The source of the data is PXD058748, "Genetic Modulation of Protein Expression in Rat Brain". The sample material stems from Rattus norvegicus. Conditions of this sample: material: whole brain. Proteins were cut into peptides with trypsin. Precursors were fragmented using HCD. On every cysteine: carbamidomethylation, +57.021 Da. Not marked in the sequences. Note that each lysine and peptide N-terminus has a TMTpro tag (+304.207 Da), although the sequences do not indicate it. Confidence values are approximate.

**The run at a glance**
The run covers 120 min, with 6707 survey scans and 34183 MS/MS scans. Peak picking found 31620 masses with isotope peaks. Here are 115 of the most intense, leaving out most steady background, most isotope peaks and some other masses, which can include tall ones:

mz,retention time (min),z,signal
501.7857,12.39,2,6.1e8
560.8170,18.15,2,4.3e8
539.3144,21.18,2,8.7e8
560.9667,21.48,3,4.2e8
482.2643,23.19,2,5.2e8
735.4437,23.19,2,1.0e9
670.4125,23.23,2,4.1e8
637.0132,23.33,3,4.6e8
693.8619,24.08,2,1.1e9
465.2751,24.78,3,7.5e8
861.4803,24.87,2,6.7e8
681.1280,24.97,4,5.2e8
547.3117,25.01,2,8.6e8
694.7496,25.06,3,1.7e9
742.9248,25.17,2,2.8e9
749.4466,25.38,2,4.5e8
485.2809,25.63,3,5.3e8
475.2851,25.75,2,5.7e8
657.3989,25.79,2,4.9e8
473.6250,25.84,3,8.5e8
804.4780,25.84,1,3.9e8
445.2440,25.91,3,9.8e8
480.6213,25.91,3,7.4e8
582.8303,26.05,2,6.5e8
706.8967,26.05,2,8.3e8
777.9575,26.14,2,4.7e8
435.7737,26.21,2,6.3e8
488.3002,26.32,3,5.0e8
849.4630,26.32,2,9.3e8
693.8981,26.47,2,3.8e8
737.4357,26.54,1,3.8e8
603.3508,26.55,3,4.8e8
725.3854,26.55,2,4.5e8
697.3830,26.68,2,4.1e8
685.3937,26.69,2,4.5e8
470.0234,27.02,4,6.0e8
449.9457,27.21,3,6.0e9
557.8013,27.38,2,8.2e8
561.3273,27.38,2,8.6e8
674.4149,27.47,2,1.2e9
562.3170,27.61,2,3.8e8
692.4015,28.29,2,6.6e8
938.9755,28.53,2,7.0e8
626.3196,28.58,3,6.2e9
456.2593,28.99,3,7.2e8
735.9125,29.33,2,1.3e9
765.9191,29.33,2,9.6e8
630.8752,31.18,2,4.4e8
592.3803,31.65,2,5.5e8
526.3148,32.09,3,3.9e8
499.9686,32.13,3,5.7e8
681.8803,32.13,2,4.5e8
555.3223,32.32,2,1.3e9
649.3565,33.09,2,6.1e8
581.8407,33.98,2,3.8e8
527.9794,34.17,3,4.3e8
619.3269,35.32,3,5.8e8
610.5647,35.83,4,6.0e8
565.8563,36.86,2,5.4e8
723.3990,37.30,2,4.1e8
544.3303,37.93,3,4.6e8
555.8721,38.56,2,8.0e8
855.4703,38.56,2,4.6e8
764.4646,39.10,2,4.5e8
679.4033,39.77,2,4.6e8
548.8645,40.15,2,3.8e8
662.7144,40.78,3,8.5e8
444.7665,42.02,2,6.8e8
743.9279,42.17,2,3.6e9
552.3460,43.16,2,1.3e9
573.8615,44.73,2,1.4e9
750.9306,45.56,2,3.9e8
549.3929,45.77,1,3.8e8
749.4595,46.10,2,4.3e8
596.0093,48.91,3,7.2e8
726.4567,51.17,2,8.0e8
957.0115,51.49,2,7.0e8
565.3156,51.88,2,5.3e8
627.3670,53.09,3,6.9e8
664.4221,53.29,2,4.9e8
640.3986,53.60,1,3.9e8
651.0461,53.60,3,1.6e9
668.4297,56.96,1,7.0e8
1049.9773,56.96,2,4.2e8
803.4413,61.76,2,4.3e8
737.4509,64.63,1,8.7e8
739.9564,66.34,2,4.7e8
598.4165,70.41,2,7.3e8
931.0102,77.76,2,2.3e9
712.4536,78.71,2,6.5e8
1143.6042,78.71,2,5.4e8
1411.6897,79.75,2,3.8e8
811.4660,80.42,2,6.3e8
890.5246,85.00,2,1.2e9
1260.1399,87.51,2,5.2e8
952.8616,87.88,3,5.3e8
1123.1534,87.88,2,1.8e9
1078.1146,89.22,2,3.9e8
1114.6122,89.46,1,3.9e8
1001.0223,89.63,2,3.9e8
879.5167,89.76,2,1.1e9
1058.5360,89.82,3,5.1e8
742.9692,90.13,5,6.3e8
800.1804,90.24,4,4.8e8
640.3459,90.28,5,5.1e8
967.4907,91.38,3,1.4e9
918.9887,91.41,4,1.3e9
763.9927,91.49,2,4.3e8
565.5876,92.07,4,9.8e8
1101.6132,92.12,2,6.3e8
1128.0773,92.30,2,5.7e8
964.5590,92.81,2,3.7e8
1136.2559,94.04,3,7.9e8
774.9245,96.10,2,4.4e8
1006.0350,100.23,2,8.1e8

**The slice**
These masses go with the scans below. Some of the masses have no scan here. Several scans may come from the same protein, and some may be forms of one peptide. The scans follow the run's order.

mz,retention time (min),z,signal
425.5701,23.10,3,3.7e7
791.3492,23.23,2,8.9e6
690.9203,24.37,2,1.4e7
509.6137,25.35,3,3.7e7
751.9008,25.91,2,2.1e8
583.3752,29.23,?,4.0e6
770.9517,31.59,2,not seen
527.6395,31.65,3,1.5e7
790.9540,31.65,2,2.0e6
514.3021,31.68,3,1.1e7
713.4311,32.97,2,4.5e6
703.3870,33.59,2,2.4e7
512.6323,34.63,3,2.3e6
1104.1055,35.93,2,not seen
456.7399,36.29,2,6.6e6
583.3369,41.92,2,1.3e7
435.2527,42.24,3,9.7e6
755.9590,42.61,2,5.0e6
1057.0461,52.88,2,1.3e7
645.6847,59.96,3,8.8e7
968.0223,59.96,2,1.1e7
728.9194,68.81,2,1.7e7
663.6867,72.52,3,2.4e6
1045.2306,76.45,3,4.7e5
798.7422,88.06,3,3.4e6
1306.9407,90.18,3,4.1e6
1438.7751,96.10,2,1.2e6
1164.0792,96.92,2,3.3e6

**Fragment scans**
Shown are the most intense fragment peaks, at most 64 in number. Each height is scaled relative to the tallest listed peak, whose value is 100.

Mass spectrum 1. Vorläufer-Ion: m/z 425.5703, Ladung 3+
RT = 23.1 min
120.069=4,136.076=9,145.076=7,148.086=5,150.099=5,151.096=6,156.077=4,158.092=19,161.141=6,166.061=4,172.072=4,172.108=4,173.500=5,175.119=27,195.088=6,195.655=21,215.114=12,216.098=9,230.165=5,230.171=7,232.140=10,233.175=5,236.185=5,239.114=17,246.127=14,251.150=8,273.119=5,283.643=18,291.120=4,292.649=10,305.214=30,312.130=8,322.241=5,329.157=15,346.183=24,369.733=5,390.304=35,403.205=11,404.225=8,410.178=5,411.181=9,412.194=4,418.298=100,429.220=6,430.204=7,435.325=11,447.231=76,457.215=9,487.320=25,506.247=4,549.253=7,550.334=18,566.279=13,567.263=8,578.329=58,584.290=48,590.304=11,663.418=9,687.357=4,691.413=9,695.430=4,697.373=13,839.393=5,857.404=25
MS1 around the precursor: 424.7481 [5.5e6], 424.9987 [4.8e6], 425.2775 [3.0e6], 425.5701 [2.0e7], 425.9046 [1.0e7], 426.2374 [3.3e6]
Possible sequences:
1. ICIHTNGR - almost certain, 99%
Source protein: Cathepsin B (Ctsb, P00787)
Annotation: b1 (418.30), y4 (447.23), b2 (578.33), y5 (584.29), a1 (390.30), tag ion (305.21), y1 (175.12), y7 (857.40), y3 (346.18), y1-NH3 (158.09), a2 (550.33), y5-H2O^2 (283.64), internal HT (239.11), y3-NH3 (329.16), y5-H2O (566.28), y6 (697.37), y2-NH3 (215.11), y5^2 (292.65), y2 (232.14), a3 (663.42), b3 (691.41), internal CIH (411.18), internal TN (216.10), y5-NH3 (567.26), internal IH (251.15), y4-NH3 (430.20), y4-H2O (429.22), internal HTNG (410.18), internal TNG (273.12), y7-H2O (839.39), internal NG (172.07)

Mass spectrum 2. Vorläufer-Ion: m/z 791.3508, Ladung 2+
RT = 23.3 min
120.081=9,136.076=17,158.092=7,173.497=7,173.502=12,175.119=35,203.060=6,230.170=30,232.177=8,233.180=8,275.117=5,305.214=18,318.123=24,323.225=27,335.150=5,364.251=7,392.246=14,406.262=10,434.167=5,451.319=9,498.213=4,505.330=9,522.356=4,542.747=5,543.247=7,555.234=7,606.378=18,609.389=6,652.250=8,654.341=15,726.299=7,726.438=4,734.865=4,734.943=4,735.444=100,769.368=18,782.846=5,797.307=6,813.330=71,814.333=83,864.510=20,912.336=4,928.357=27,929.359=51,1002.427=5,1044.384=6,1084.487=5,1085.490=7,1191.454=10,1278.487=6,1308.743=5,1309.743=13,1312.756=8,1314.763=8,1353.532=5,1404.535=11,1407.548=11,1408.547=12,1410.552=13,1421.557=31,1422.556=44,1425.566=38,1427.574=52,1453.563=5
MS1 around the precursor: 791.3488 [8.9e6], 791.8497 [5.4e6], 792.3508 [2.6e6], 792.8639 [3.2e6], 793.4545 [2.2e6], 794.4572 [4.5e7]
Possible sequences:
1. SFDDSGNGYCR - almost certain, 99%
Source protein: Fatty acid synthase (Fasn, P12785)
Annotation: y7 (813.33), y1 (175.12), y8 (928.36), y2-NH3 (318.12), b4 (769.37), tag ion (305.21), Y immonium (136.08), b3 (654.34), b1 (392.25), F immonium (120.08), y5-NH3 (652.25), y4 (555.23), a1 (364.25), y6 (726.30), y1-NH3 (158.09), b8 M+1 (1085.49), b8 (1084.49), y2 (335.15), y3 (498.21)

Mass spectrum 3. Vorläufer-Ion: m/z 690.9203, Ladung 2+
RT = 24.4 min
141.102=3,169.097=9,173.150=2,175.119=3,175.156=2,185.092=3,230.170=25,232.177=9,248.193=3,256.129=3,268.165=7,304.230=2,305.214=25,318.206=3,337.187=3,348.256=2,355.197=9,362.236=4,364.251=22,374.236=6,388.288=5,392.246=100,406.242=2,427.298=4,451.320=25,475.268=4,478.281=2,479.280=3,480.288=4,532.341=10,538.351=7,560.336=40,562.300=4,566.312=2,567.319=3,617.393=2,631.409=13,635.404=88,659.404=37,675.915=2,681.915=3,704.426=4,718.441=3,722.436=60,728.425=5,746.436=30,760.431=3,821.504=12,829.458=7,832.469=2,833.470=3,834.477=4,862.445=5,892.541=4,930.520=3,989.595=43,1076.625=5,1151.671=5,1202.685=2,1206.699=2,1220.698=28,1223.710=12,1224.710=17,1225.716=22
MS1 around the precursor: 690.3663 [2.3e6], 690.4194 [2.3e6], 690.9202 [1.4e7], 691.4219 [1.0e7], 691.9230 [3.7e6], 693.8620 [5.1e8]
Possible sequences:
1. SPAVSPSK - almost certain, 99%
Source protein: Beta-adducin (Add2, Q05764)
Annotation: b1 (392.25), y3 (635.40), y4 (722.44), y7 (989.60), b3 (560.34), b4 (659.40), b5 (746.44), y1 (451.32), tag ion (305.21), a1 (364.25), a4 (631.41), y5 (821.50), a3 (532.34), internal PA (169.10), internal PAVS (355.20), internal PAV (268.17), y2 (538.35), b5-H2O (728.43), y4-H2O (704.43), y6 (892.54), p-H2O^2 (681.92), a5 (718.44), internal PA-CO (141.10), b7 (930.52), internal SP (185.09), y3-H2O (617.39)

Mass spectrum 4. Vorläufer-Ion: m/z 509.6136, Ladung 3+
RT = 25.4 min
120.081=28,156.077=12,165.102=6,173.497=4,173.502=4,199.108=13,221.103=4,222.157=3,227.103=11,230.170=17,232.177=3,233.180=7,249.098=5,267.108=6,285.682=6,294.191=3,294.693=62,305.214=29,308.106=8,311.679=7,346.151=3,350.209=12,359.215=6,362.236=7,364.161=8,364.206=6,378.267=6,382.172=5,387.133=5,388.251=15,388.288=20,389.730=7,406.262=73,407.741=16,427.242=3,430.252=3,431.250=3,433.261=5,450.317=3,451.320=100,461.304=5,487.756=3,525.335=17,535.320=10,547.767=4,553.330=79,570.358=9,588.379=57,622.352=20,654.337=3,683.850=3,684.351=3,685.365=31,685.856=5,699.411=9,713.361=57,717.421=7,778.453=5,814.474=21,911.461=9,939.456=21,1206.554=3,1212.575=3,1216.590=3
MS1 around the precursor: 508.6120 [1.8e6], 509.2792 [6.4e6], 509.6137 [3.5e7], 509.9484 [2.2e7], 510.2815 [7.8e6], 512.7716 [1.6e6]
Possible sequences:
1. TFCPEHK - almost certain, 99%
Source protein: Fatty acid synthase (Fasn, P12785)
Annotation: y1 (451.32), b2 (553.33), b1 (406.26), y2^2 (294.69), y2 (588.38), b3 (713.36), a3 (685.37), tag ion (305.21), F immonium (120.08), b5 (939.46), y4 (814.47), a2 (525.34), y4^2 (407.74), internal PE-CO (199.11), y3-H2O^2 (350.21), internal PE (227.10), b2-H2O (535.32), a5 (911.46), y3-H2O (699.41), internal PEH (364.16), internal FC (308.11), y3 (717.42), internal EH (267.11), y3^2 (359.22), a1 (378.27), internal EH-H2O (249.10), internal CPE (387.13), internal PEH-H2O (346.15), y5^2 (487.76)

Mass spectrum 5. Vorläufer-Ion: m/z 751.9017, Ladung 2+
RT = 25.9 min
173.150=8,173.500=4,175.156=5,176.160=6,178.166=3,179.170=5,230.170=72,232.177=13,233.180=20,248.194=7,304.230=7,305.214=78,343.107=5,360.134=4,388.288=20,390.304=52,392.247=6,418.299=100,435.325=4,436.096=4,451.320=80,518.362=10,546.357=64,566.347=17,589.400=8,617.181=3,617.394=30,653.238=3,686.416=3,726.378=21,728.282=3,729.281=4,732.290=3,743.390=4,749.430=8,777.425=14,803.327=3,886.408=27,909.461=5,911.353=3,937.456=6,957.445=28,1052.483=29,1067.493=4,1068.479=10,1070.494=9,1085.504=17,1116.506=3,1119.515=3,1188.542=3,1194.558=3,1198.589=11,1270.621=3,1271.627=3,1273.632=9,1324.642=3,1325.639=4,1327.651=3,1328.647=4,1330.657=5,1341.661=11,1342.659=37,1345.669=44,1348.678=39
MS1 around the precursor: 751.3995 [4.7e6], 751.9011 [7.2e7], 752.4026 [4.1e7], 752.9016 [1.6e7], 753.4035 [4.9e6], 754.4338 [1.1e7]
Possible sequences:
1. LQACCDK - highly likely, 90%
Annotation: b1 (418.30), y1 (451.32), tag ion (305.21), b2 (546.36), a1 (390.30), b3 (617.39), b6 (1052.48), y5 (957.45), y4 (886.41), y3 (726.38), y6 (1085.50), y2 (566.35), b4 (777.43), a2 (518.36), y6-NH3 (1068.48), a3 (589.40), a4 (749.43), b5 (937.46), a5 (909.46), y6-H2O (1067.49), internal CCD (436.10), internal QAC (360.13), p-NH3^2 (743.39)

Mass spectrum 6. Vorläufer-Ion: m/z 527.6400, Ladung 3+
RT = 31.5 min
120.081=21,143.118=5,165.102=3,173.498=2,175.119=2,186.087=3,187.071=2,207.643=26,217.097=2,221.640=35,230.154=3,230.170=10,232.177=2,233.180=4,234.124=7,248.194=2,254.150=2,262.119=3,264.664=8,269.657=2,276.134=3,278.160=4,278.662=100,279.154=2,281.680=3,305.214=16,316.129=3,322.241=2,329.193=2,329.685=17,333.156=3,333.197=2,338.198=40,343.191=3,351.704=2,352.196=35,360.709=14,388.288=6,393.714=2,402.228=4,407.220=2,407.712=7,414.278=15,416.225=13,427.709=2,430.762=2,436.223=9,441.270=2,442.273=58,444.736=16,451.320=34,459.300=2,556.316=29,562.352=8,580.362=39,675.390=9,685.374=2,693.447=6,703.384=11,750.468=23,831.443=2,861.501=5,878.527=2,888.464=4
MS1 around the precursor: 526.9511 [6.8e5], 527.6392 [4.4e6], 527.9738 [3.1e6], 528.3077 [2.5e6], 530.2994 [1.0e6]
Possible sequences:
1. HNFQGIEK - almost certain, 99%
Source protein: Exocyst complex component 2 (Exoc2, O54921)
Annotation: b2^2 (278.66), b1 (442.27), y2 (580.36), b1^2 (221.64), b3^2 (352.20), y1 (451.32), b2 (556.32), y4 (750.47), F immonium (120.08), b5^2 (444.74), tag ion (305.21), a1 (414.28), b4^2 (416.23), b3 (703.38), b5-NH3^2 (436.22), a3 (675.39), y2-H2O (562.35), b4-NH3^2 (407.71), internal NF-CO (234.12), y3 (693.45), y5-NH3 (861.50), b5 (888.46), internal QG (186.09), b3-H2O^2 (343.19), internal FQ (276.13), y2-H2O^2 (281.68), internal FQG (333.16), internal NF (262.12), b4-H2O^2 (407.22), b4 (831.44), y5 (878.53), b2-H2O^2 (269.66), b3-H2O (685.37), y5-H2O^2 (430.76)

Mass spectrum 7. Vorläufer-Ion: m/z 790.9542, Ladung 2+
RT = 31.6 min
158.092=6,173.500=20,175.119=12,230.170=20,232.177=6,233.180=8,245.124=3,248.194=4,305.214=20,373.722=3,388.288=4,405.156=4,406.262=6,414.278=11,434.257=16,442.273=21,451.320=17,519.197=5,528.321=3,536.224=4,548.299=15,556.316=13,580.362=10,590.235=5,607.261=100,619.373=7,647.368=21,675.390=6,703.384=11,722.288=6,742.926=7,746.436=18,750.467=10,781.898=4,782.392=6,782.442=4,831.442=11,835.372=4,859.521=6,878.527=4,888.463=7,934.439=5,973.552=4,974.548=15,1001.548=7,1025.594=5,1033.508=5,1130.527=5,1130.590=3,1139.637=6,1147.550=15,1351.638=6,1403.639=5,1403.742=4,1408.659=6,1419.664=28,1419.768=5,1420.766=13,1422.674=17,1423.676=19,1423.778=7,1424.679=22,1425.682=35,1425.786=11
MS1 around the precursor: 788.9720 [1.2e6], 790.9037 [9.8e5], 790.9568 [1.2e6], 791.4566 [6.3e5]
The same neutral mass as scan 6, in a different charge state and at about the same time. Shared peaks include that scan's b2, b3, b4, b5, y1, y2, y4 and y5.
Possible sequences:
1. HNFQGIEK - almost certain, 99%
Source protein: Exocyst complex component 2 (Exoc2, O54921)
Annotation: b1 (442.27), tag ion (305.21), y1 (451.32), b2 (556.32), b3 (703.38), a1 (414.28), b4 (831.44), y4 (750.47), y2 (580.36), b5 (888.46), b6 (1001.55), a3 (675.39), y7 (1139.64), y6 (1025.59), p-NH3^2 (782.44), a6 (973.55), y5 (878.53), b7 (1130.59), a2 (528.32)

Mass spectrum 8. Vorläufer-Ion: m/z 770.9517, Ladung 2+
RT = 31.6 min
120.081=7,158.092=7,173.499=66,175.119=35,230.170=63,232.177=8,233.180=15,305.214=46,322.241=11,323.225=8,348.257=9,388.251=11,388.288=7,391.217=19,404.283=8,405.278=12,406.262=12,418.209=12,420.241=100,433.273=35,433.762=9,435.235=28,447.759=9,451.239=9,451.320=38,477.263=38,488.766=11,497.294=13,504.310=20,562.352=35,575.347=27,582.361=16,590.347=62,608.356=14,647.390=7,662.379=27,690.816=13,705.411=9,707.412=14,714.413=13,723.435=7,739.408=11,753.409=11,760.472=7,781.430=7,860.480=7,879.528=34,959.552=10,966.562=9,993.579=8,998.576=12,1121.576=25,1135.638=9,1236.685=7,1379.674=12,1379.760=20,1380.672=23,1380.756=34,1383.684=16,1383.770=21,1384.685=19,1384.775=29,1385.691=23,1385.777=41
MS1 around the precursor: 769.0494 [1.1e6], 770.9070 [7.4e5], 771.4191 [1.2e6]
Possible sequences:
1. THTHIVIPYR - highly likely, 90%
Source protein: Amyloid-beta precursor protein (App, P08592)
Annotation: tag ion (305.21), y1 (175.12), y3 (435.24), b6^2 (497.29), y3-NH3 (418.21), b1 (406.26), y8 (998.58), y9 (1135.64), b5^2 (447.76), b6 (993.58), y1-NH3 (158.09), y5 (647.39), b4 (781.43), y6 (760.47)

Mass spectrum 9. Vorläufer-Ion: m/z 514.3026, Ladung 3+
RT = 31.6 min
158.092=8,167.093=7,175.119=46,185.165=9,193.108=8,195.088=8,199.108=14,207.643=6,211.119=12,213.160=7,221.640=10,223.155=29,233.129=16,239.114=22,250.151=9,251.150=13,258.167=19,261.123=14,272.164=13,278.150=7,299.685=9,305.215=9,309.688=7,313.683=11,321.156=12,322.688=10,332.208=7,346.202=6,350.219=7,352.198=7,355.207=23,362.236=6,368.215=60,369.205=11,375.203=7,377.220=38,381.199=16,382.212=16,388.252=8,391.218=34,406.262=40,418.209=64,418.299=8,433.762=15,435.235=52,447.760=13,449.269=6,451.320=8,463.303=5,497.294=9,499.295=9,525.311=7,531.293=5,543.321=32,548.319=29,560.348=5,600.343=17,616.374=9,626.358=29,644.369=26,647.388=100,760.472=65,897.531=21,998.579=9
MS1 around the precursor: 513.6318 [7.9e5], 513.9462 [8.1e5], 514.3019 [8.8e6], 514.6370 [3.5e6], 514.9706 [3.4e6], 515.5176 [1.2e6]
The same neutral mass as scan 8, in a different charge state and at about the same time. The peaks in common include scan 8's b1, b5^2, b6^2, y1, y3, y5, y6 and y8.
Possible sequences:
1. THTHIVIPYR - almost certain, 99%
Source protein: Amyloid-beta precursor protein (App, P08592)
Annotation: y5 (647.39), y6 (760.47), y3-NH3 (418.21), y3 (435.24), y1 (175.12), b1 (406.26), b4^2 (391.22), b2 (543.32), internal HI-CO (223.16), y4 (548.32), b3-H2O (626.36), b3 (644.37), internal HT (239.11), y7 (897.53), internal PY-CO (233.13), b4-H2O^2 (382.21), internal PY (261.12), b5^2 (447.76), b2^2 (272.16), internal HI (251.15), y2-NH3 (321.16), internal HT-CO (211.12), b3-H2O^2 (313.68), b3^2 (322.69), internal IV-CO (185.17), tag ion (305.22), b6^2 (497.29), a3 (616.37), y8 (998.58), y1-NH3 (158.09), b2-H2O (525.31), internal IV (213.16), internal HIV (350.22), internal THI (352.20), y7^2 (449.27), internal HIVI (463.30), y4-NH3 (531.29)

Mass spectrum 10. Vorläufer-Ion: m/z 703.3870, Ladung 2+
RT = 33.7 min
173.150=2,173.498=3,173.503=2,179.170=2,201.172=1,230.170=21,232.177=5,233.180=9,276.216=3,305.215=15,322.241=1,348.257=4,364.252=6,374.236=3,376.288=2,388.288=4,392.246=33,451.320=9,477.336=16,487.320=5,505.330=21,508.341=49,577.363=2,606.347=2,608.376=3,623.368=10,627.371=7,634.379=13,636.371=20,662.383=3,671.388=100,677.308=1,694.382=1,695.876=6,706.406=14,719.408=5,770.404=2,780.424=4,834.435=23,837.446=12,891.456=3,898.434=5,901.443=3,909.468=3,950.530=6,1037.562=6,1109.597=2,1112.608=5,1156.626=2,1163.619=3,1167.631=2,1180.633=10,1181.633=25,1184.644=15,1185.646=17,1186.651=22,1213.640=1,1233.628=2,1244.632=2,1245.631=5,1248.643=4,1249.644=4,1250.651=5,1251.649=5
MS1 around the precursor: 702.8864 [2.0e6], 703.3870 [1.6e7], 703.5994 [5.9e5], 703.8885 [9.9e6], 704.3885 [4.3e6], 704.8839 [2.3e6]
Possible sequences:
1. SIMM(ox)DGK - almost certain, 99%
Source protein: Glucose-6-phosphate isomerase (Gpi, Q6P6V0)
Annotation: p-CH4SO^2 (671.39), y2 (508.34), b1 (392.25), b5-CH4SO (834.44), b2 (505.33), b3 (636.37), a2 (477.34), tag ion (305.22), y4-CH4SO (706.41), y5-CH4SO (837.45), y3 (623.37), y1 (451.32), a1 (364.25), y6-CH4SO (950.53), b4-CH4SO (719.41), b5 (898.43), b2-H2O (487.32), a3 (608.38), b6-CH4SO (891.46), y5 (901.44), y3-NH3 (606.35), y4 (770.40), p-H2O^2 (694.38)

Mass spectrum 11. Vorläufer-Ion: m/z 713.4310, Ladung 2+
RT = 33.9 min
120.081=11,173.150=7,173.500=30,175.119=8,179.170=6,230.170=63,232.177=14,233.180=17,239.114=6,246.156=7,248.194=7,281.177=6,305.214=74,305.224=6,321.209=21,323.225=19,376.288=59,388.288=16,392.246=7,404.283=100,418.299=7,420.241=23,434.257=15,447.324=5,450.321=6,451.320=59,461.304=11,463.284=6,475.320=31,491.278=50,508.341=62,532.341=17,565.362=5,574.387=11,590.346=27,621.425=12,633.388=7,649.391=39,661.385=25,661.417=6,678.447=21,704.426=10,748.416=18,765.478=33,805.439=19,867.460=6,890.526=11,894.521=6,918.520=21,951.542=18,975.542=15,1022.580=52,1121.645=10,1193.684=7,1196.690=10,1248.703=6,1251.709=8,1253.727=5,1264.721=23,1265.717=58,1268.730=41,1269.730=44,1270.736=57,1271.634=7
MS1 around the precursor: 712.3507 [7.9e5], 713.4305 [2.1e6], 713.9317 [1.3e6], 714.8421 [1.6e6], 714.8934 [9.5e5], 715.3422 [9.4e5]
Possible sequences:
1. VAGESGLGK - almost certain, 99%
Source protein: Septin-4 (Septin4, A0A096MJN4) (or a close relative)
Annotation: b1 (404.28), tag ion (305.21), y2 (508.34), y1 (451.32), a1 (376.29), y8 (1022.58), y5 (765.48), b2 (475.32), b4 (661.39), b7 (918.52), y4 (678.45), b6 (805.44), y7 (951.54), b5 (748.42), b3 (532.34), b8 (975.54), y3 (621.43), a7 (890.53), p-H2O^2 (704.43), a4 (633.39), y4-NH3 (661.42), y6 (894.52), a2 (447.32)

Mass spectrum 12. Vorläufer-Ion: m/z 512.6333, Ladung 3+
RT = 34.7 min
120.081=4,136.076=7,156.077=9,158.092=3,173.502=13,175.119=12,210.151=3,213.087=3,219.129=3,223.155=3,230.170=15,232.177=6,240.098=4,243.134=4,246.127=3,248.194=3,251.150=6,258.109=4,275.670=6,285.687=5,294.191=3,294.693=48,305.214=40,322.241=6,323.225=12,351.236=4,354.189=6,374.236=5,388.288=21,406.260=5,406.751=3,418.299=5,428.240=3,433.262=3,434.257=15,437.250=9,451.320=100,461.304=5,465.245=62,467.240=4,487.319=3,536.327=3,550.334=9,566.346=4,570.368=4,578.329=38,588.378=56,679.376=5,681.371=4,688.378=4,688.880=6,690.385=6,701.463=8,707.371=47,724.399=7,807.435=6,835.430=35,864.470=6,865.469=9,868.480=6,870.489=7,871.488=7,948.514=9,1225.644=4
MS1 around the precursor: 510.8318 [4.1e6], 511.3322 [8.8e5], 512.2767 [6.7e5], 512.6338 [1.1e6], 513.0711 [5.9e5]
Possible sequences:
1. CIEQLHK - almost certain, 99%
Source protein: Family with sequence similarity 114, member A1 (Fam114a1, A0A8I5ZXD6)
Annotation: y1 (451.32), b1 (465.25), y2 (588.38), y2^2 (294.69), b3 (707.37), tag ion (305.21), b2 (578.33), b4 (835.43), a1 (437.25), a2 (550.33), b5 (948.51), y3 (701.46), a4 (807.44), internal LH (251.15), a3 (679.38), internal IE (243.13), internal EQ-H2O (240.10), internal EQ (258.11), y2-H2O (570.37), y3^2 (351.24), internal LH-CO (223.16), y6^2 (536.33), y4-NH3^2 (406.75)

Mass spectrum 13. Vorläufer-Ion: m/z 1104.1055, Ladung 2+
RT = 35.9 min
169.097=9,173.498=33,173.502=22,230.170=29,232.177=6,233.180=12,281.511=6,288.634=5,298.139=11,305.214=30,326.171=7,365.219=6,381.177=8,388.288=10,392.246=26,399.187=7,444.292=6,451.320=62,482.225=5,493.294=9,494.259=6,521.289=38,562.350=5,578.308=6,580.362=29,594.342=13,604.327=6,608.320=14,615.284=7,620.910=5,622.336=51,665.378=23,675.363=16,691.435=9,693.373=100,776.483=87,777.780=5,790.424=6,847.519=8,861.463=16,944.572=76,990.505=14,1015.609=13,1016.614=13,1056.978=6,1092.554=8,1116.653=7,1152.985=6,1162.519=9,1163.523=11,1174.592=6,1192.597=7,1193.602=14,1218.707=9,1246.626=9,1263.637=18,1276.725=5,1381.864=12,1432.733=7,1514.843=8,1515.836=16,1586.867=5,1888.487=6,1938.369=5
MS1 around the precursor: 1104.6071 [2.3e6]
Possible sequences:
1. SETAPAETTAPAPVEK - almost certain, 99%
Source protein: Histone H1.5 (H1-5, D3ZBN0)
Annotation: b4 (693.37), y4 (776.48), y6 (944.57), y1 (451.32), b3 (622.34), b2 (521.29), tag ion (305.21), y2 (580.36), b1 (392.25), a4 (665.38), b10 (1263.64), b6 (861.46), b4-H2O (675.36), b7 (990.51), a3 (594.34), y7 M+1 (1016.61), y7 (1015.61), internal PAE (298.14), internal AP (169.10), a2 (493.29), y5 (847.52), y12 (1514.84), y8 (1116.65), internal PVE (326.17), internal ETAP (399.19), b9 (1192.60), b3-H2O (604.33), b5 (790.42), internal PAPVE (494.26), internal PAPV (365.22), b9-H2O (1174.59), y2-H2O (562.35)

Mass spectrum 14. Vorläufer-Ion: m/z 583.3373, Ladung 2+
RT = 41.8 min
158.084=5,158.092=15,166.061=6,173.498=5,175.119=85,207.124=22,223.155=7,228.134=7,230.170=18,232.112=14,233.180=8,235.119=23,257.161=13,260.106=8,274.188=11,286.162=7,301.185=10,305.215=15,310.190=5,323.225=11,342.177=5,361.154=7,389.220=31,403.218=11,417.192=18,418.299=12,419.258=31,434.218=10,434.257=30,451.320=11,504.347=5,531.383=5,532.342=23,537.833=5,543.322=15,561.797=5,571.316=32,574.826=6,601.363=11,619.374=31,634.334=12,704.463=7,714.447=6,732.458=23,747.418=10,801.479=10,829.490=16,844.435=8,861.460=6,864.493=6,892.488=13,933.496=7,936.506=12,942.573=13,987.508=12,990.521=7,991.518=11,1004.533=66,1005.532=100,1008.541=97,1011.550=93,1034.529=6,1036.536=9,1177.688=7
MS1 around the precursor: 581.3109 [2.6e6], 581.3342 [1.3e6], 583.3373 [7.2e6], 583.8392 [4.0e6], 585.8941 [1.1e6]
Possible sequences:
1. NISLCVR - almost certain, 99%
Source protein: ATP-binding cassette, subfamily A (ABC1), member 8a (Abca8a, D3ZCF8)
Annotation: y1 (175.12), b3 (619.37), b1 (419.26), b4 (732.46), b2 (532.34), y3-NH3 (417.19), y1-NH3 (158.09), tag ion (305.22), y2-NH3 (257.16), b5 (892.49), y5 (634.33), y2 (274.19), b3-H2O (601.36), y6 (747.42), y3 (434.22), a4 (704.46), internal SLC (361.15), b4-H2O (714.45), a5 (864.49), p-NH3^2 (574.83), a2 (504.35)

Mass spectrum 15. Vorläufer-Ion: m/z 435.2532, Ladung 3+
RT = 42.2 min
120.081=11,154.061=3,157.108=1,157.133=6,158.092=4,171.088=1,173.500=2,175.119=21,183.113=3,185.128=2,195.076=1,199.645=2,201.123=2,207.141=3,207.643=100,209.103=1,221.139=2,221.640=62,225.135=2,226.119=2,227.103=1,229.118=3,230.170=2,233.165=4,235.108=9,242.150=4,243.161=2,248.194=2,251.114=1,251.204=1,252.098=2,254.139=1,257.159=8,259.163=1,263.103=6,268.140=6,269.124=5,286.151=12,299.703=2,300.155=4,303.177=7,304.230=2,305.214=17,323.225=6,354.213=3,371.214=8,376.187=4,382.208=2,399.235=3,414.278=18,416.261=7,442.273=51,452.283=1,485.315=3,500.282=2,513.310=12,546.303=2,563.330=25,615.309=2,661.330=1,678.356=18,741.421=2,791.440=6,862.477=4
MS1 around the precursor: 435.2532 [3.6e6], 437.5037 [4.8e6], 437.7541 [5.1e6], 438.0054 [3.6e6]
Possible sequences:
1. HALDFIQR - almost certain, 99%
Source protein: Aspartoacylase (Aspa, Q9R1T5)
Annotation: b1^2 (221.64), b1 (442.27), y4 (563.33), y1 (175.12), a1 (414.28), y5 (678.36), tag ion (305.21), y2-NH3 (286.15), b2 (513.31), F immonium (120.08), internal DF-CO (235.11), b2^2 (257.16), b4^2 (371.21), y3 (416.26), y2 (303.18), internal DF (263.10), internal AL-CO (157.13), y6 (791.44), y7 (862.48), internal LDF (376.19), internal ALD (300.16), y1-NH3 (158.09), internal IQ (242.15), y3-NH3 (399.24), a2 (485.32), internal LD (229.12), internal AL (185.13), b4 (741.42), y4-NH3 (546.30), internal LD-CO (201.12), y5-NH3 (661.33), y1-H2O (157.11)

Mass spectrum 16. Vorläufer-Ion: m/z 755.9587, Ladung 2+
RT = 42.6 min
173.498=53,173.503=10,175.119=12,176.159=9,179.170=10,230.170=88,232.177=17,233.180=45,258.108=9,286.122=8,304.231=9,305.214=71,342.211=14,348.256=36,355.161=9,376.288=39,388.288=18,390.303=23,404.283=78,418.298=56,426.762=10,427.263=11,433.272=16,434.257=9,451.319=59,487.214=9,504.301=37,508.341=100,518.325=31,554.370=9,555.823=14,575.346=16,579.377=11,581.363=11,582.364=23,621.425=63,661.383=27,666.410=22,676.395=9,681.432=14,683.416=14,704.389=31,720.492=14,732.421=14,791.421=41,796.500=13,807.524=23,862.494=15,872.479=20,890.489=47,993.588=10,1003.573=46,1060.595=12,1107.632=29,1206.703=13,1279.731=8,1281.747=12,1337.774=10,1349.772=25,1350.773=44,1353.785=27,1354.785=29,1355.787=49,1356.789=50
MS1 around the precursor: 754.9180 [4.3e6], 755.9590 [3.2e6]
Possible sequences:
1. VNGESVIGK - almost certain, 99%
Source protein: Rho GTPase-activating protein 21 (Arhgap21, A0A8I6GDA1)
Annotation: y2 (508.34), b1 (404.28), tag ion (305.21), y3 (621.43), y1 (451.32), b6 (890.49), b7 (1003.57), b5 (791.42), a1 (376.29), b4 (704.39), b2 (518.33), y8 (1107.63), y5 (807.52), b6-H2O (872.48), b3 (575.35), a6 (862.49), y4 (720.49), b8 (1060.60), y7 (993.59), a4 (676.40)

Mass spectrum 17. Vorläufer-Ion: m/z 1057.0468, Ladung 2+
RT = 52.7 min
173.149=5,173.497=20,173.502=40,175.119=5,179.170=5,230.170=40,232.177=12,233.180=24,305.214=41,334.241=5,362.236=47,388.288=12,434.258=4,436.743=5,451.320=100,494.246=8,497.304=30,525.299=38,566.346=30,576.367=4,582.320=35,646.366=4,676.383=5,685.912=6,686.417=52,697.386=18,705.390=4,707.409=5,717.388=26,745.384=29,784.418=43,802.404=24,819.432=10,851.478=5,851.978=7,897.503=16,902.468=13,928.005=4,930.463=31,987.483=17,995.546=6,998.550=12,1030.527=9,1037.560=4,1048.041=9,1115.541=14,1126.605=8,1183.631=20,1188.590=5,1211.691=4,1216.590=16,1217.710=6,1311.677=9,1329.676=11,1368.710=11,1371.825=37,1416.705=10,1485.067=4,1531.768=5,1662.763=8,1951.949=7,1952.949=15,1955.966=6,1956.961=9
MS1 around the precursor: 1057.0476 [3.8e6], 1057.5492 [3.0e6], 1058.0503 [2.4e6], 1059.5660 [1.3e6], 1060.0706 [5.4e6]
Possible sequences:
1. GYGYGQGAGTLSMDK - almost certain, 99%
Source protein: Cysteine and glycine-rich protein 1 (Csrp1, P47875)
Annotation: y1 (451.32), b1 (362.24), y4 (784.42), tag ion (305.21), b2 (525.30), b3 (582.32), b6 (930.46), y2 (566.35), a2 (497.30), b4 (745.38), a4 (717.39), b5 (802.40), y9 (1183.63), y3 (697.39), b7 (987.48), y5 (897.50), b10 (1216.59), b9 (1115.54), a6 (902.47), y6 (998.55), b11 (1329.68), y11 (1368.71), b12 (1416.71), p-H2O^2 (1048.04), y10 (1311.68), b14 (1662.76), y8 (1126.61), a10 (1188.59), y12 (1531.77), a1 (334.24), y7-H2O (1037.56)

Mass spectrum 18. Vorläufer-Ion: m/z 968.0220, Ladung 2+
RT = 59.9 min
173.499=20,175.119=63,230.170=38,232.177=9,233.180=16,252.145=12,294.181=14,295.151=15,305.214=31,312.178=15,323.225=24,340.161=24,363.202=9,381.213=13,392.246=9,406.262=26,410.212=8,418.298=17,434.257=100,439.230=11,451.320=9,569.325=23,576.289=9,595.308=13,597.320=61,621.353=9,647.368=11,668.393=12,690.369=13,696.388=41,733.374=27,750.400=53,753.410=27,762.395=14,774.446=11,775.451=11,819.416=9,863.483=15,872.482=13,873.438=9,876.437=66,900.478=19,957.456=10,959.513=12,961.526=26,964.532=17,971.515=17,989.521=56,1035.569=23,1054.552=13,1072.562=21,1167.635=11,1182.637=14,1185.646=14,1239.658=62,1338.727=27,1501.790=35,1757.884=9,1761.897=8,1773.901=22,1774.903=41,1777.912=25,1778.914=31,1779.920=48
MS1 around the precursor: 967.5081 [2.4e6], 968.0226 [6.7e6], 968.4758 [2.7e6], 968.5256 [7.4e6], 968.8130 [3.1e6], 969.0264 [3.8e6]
Possible sequences:
1. EYVGFATLPNQVHR - almost certain, 99%
Source protein: Septin-4 (Septin4, A0A096MJN4)
Annotation: b1 (434.26), y1 (175.12), y11 (1239.66), b2 (597.32), y6 (750.40), b3 (696.39), y13 (1501.79), tag ion (305.21), y12 (1338.73), y6-NH3 (733.37), b4 (753.41), a1 (406.26), internal PNQ (340.16), y9 (1035.57), a2 (569.33), b7 (1072.56), b5 (900.48), y8 (964.53), b6 (971.52), y2-NH3 (295.15), y2 (312.18), y7 (863.48), y10 (1182.64), b8 (1185.65), a5 (872.48), b7-H2O (1054.55), p-NH3^2 (959.51), a3 (668.39), internal PNQV (439.23), b8-H2O (1167.64), internal PNQVH (576.29)

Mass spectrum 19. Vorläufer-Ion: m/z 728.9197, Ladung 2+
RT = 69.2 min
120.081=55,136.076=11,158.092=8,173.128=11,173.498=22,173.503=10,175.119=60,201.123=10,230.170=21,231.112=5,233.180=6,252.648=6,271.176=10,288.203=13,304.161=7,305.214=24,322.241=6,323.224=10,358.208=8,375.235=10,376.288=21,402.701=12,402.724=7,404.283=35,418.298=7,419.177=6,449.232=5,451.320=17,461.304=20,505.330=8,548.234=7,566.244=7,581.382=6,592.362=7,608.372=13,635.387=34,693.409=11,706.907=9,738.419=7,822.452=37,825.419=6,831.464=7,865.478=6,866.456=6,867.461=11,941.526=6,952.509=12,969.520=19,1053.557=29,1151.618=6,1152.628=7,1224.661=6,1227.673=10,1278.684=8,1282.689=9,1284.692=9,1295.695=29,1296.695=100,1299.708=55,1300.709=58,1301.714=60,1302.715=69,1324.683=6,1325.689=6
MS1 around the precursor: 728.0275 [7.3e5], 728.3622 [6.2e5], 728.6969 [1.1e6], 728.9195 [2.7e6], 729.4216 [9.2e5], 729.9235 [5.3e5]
Possible sequences:
1. VTSTEFISLR - almost certain, 99%
Source protein: Synaptojanin-1 (Synj1, Q62910)
Annotation: y1 (175.12), F immonium (120.08), b5 (822.45), b1 (404.28), y5 (635.39), y9 (1053.56), tag ion (305.21), a1 (376.29), b6 (969.52), y2 (288.20), y8 (952.51), b4 (693.41), y3 (375.24), y2-NH3 (271.18), y3-NH3 (358.21), y1-NH3 (158.09), b2 (505.33), b8-H2O M+1 (1152.63), b3 (592.36), a6 (941.53), b8-H2O (1151.62), internal TSTE (419.18), y7 (865.48)

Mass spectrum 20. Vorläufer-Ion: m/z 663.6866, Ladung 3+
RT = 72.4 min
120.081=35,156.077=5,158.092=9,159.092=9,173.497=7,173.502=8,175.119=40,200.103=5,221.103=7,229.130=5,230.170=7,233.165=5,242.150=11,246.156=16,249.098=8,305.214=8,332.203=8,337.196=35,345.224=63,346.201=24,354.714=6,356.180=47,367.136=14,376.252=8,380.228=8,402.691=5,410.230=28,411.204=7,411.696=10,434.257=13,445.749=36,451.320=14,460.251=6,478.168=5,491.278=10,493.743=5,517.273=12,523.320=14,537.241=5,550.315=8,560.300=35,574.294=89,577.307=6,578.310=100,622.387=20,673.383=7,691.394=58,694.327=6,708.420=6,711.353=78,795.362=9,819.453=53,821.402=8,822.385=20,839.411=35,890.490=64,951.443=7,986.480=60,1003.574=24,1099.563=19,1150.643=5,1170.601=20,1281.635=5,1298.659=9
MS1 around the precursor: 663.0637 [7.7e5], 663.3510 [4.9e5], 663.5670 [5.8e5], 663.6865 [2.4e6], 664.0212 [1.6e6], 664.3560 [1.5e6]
Possible sequences:
1. EGSLQALFQHGGDVAR - almost certain, 99%
Source protein: RBR-type E3 ubiquitin transferase (Rnf31, E9PU29)
Annotation: b3 (578.31), y6 (574.29), y7 (711.35), b6 (890.49), y3 (345.22), y9 (986.48), b4 (691.39), b5 (819.45), y7^2 (356.18), y1 (175.12), y8 (839.41), F immonium (120.08), b3-H2O (560.30), b7 (1003.57), y11 (1170.60), y8-NH3 (822.39), y10 (1099.56), y2 (246.16), internal HGGD (367.14), b1 (434.26), y5 (517.27), internal LQ (242.15), b2 (491.28), y8-NH3^2 (411.70), y1-NH3 (158.09), y12 (1298.66), tag ion (305.21), a3 (550.32), y8-H2O (821.40), b4-H2O (673.38), y8-H2O^2 (411.20), y4 (460.25), y7-NH3 (694.33), b8 (1150.64), y9^2 (493.74), y12-NH3 (1281.64), y2-NH3 (229.13), internal QA (200.10)

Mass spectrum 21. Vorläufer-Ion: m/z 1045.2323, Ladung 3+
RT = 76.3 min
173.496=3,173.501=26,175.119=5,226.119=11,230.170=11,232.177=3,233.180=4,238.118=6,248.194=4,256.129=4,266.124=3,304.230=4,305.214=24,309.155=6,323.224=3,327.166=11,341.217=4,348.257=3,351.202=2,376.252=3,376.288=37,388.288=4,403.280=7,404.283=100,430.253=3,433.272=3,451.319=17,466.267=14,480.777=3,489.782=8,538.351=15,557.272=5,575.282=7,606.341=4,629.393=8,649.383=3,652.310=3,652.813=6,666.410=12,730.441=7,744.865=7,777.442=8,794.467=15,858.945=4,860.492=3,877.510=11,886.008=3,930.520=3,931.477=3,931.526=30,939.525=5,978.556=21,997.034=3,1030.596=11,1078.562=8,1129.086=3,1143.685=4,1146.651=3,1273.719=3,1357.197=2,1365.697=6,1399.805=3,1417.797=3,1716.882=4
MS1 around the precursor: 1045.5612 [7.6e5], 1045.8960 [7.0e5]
Possible sequences:
1. VPQTFTPASLASGEGNEIVHQQSK - almost certain, 99%
Source protein: Protein transport protein sec16 (Sec16a, A0A8I5ZTA3)
Annotation: b1 (404.28), a1 (376.29), y5 (931.53), tag ion (305.21), b6 (978.56), y1 (451.32), y2 (538.35), y4 (794.47), y5^2 (466.27), y3 (666.41), internal PQ (226.12), internal PQT (327.17), b5 (877.51), y6 (1030.60), y18^2 (1078.56), b3 (629.39), y4-NH3 (777.44), b4 (730.44), internal PQTFT (575.28), internal PQT-H2O (309.16), internal PAS-H2O (238.12), y23^2 (1365.70), y13^2 (858.95), internal PAS (256.13), y7 (1143.69), y13 (1716.88), b8 (1146.65), y3-NH3 (649.38), internal HQ (266.12), y19^2 (1129.09), b11 (1417.80), y23-NH3^2 (1357.20)

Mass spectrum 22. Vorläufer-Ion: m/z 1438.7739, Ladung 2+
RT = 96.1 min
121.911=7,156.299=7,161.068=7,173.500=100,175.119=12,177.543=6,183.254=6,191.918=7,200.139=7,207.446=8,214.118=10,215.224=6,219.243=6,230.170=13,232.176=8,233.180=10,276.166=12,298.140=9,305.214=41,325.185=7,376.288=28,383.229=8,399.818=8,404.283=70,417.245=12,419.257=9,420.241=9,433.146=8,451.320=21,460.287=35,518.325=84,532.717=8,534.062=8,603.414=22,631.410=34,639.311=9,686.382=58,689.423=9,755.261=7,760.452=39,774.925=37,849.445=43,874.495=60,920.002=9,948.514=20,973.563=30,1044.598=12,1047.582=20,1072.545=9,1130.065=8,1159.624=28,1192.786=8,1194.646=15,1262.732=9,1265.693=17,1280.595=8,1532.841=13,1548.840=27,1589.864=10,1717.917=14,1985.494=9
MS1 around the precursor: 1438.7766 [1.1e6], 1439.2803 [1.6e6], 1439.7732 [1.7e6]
Possible sequences:
1. VNIENVADQGPGIAFVVYPEALTR - almost certain, 99%
Source protein: Sodium- and chloride-dependent glycine transporter 2 (Slc6a5, P58295)
Annotation: b2 (518.33), b1 (404.28), b5 (874.50), y6 (686.38), y7 (849.45), tag ion (305.21), b4 (760.45), y4 (460.29), b3 (631.41), b6 (973.56), a1 (376.29), b8 (1159.62), a3 (603.41), y8 (948.51), y9 (1047.58), y11 (1265.69), y10 (1194.65), y16 (1717.92), y14 (1532.84), y1 (175.12), y2 (276.17), b7 (1044.60), y15 (1589.86), internal NV (214.12), internal PEA (298.14), internal GPGI (325.19)

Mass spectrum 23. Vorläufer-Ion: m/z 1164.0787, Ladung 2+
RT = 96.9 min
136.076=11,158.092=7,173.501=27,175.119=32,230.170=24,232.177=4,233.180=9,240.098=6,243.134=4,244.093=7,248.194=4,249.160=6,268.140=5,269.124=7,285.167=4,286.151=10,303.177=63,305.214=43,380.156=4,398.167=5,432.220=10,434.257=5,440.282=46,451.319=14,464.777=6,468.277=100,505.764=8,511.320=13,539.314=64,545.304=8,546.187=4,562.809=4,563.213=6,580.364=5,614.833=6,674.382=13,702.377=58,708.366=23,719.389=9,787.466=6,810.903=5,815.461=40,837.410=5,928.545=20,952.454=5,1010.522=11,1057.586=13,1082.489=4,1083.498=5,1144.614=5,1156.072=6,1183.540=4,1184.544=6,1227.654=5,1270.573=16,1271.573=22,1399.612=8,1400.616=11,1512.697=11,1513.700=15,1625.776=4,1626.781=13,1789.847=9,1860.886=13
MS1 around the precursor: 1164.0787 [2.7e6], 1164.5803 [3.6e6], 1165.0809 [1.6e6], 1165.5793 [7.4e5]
Possible sequences:
1. YAYLLESTMNEYIEQR - almost certain, 99%
Source protein: Glutamate receptor 2 (Gria2, P19491) (or a close relative)
Annotation: b1 (468.28), b2 (539.31), y2 (303.18), b3 (702.38), a1 (440.28), tag ion (305.21), b4 (815.46), y1 (175.12), y5 (708.37), y10 M+1 (1271.57), b5 (928.55), y10 (1270.57), y12 M+1 (1513.70), a3 (674.38), a2 (511.32), b6 (1057.59), y12 (1512.70), Y immonium (136.08), y11 M+1 (1400.62), y2-NH3 (286.15), y3 (432.22), y4 (545.30), y11 (1399.61), y1-NH3 (158.09), internal NE (244.09), a4 (787.47), y9 M+1 (1184.54), y6 (837.41), b8-H2O (1227.65), b7 (1144.61), y8 M+1 (1083.50), y8 (1082.49), y2-H2O (285.17), y9 (1183.54), internal LE (243.13), y13 (1625.78)

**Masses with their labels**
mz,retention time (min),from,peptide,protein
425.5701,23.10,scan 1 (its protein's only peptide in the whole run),ICIHTNGR,Ctsb (rests on one peptide)
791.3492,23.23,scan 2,SFDDSGNGYCR,Fasn
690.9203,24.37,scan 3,SPAVSPSK,Add2
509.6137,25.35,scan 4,TFCPEHK,Fasn
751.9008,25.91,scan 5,LQACCDK,-
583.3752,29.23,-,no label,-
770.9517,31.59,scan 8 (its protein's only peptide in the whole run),THTHIVIPYR,App (rests on one peptide)
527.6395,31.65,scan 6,HNFQGIEK,Exoc2
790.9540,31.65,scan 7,HNFQGIEK,Exoc2
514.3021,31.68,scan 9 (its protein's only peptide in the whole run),THTHIVIPYR,App (rests on one peptide)
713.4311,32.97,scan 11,VAGESGLGK,Septin4 (or a close relative)
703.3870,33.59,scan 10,SIMM(ox)DGK,Gpi
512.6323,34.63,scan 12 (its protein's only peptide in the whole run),CIEQLHK,Fam114a1 (rests on one peptide)
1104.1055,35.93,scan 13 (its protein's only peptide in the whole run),SETAPAETTAPAPVEK,H1-5 (rests on one peptide)
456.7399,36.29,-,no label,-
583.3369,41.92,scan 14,NISLCVR,Abca8a
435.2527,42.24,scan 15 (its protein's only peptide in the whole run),HALDFIQR,Aspa (rests on one peptide)
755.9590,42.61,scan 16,VNGESVIGK,Arhgap21
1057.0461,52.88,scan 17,GYGYGQGAGTLSMDK,Csrp1
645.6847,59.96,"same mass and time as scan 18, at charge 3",EYVGFATLPNQVHR,Septin4
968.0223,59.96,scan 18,EYVGFATLPNQVHR,Septin4
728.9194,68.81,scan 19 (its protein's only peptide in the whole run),VTSTEFISLR,Synj1 (rests on one peptide)
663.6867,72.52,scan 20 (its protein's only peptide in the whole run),EGSLQALFQHGGDVAR,Rnf31 (rests on one peptide)
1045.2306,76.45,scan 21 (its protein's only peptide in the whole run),VPQTFTPASLASGEGNEIVHQQSK,Sec16a (rests on one peptide)
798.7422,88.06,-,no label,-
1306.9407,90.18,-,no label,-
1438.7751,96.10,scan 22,VNIENVADQGPGIAFVVYPEALTR,Slc6a5
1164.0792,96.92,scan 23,YAYLLESTMNEYIEQR,Gria2 (or a close relative)

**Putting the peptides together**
- Scans 2 and 4: 2 peptides of Fatty acid synthase (Fasn, P12785). These scans cover residues 214-224 and 1873-1879 of its 2505 residues.
- Scans 11 and 18: 2 peptides of Septin-4 (Septin4, A0A096MJN4). These scans cover residues 104-117 and 130-138 of its 459 residues. 1 of the peptides could also come from a close relative.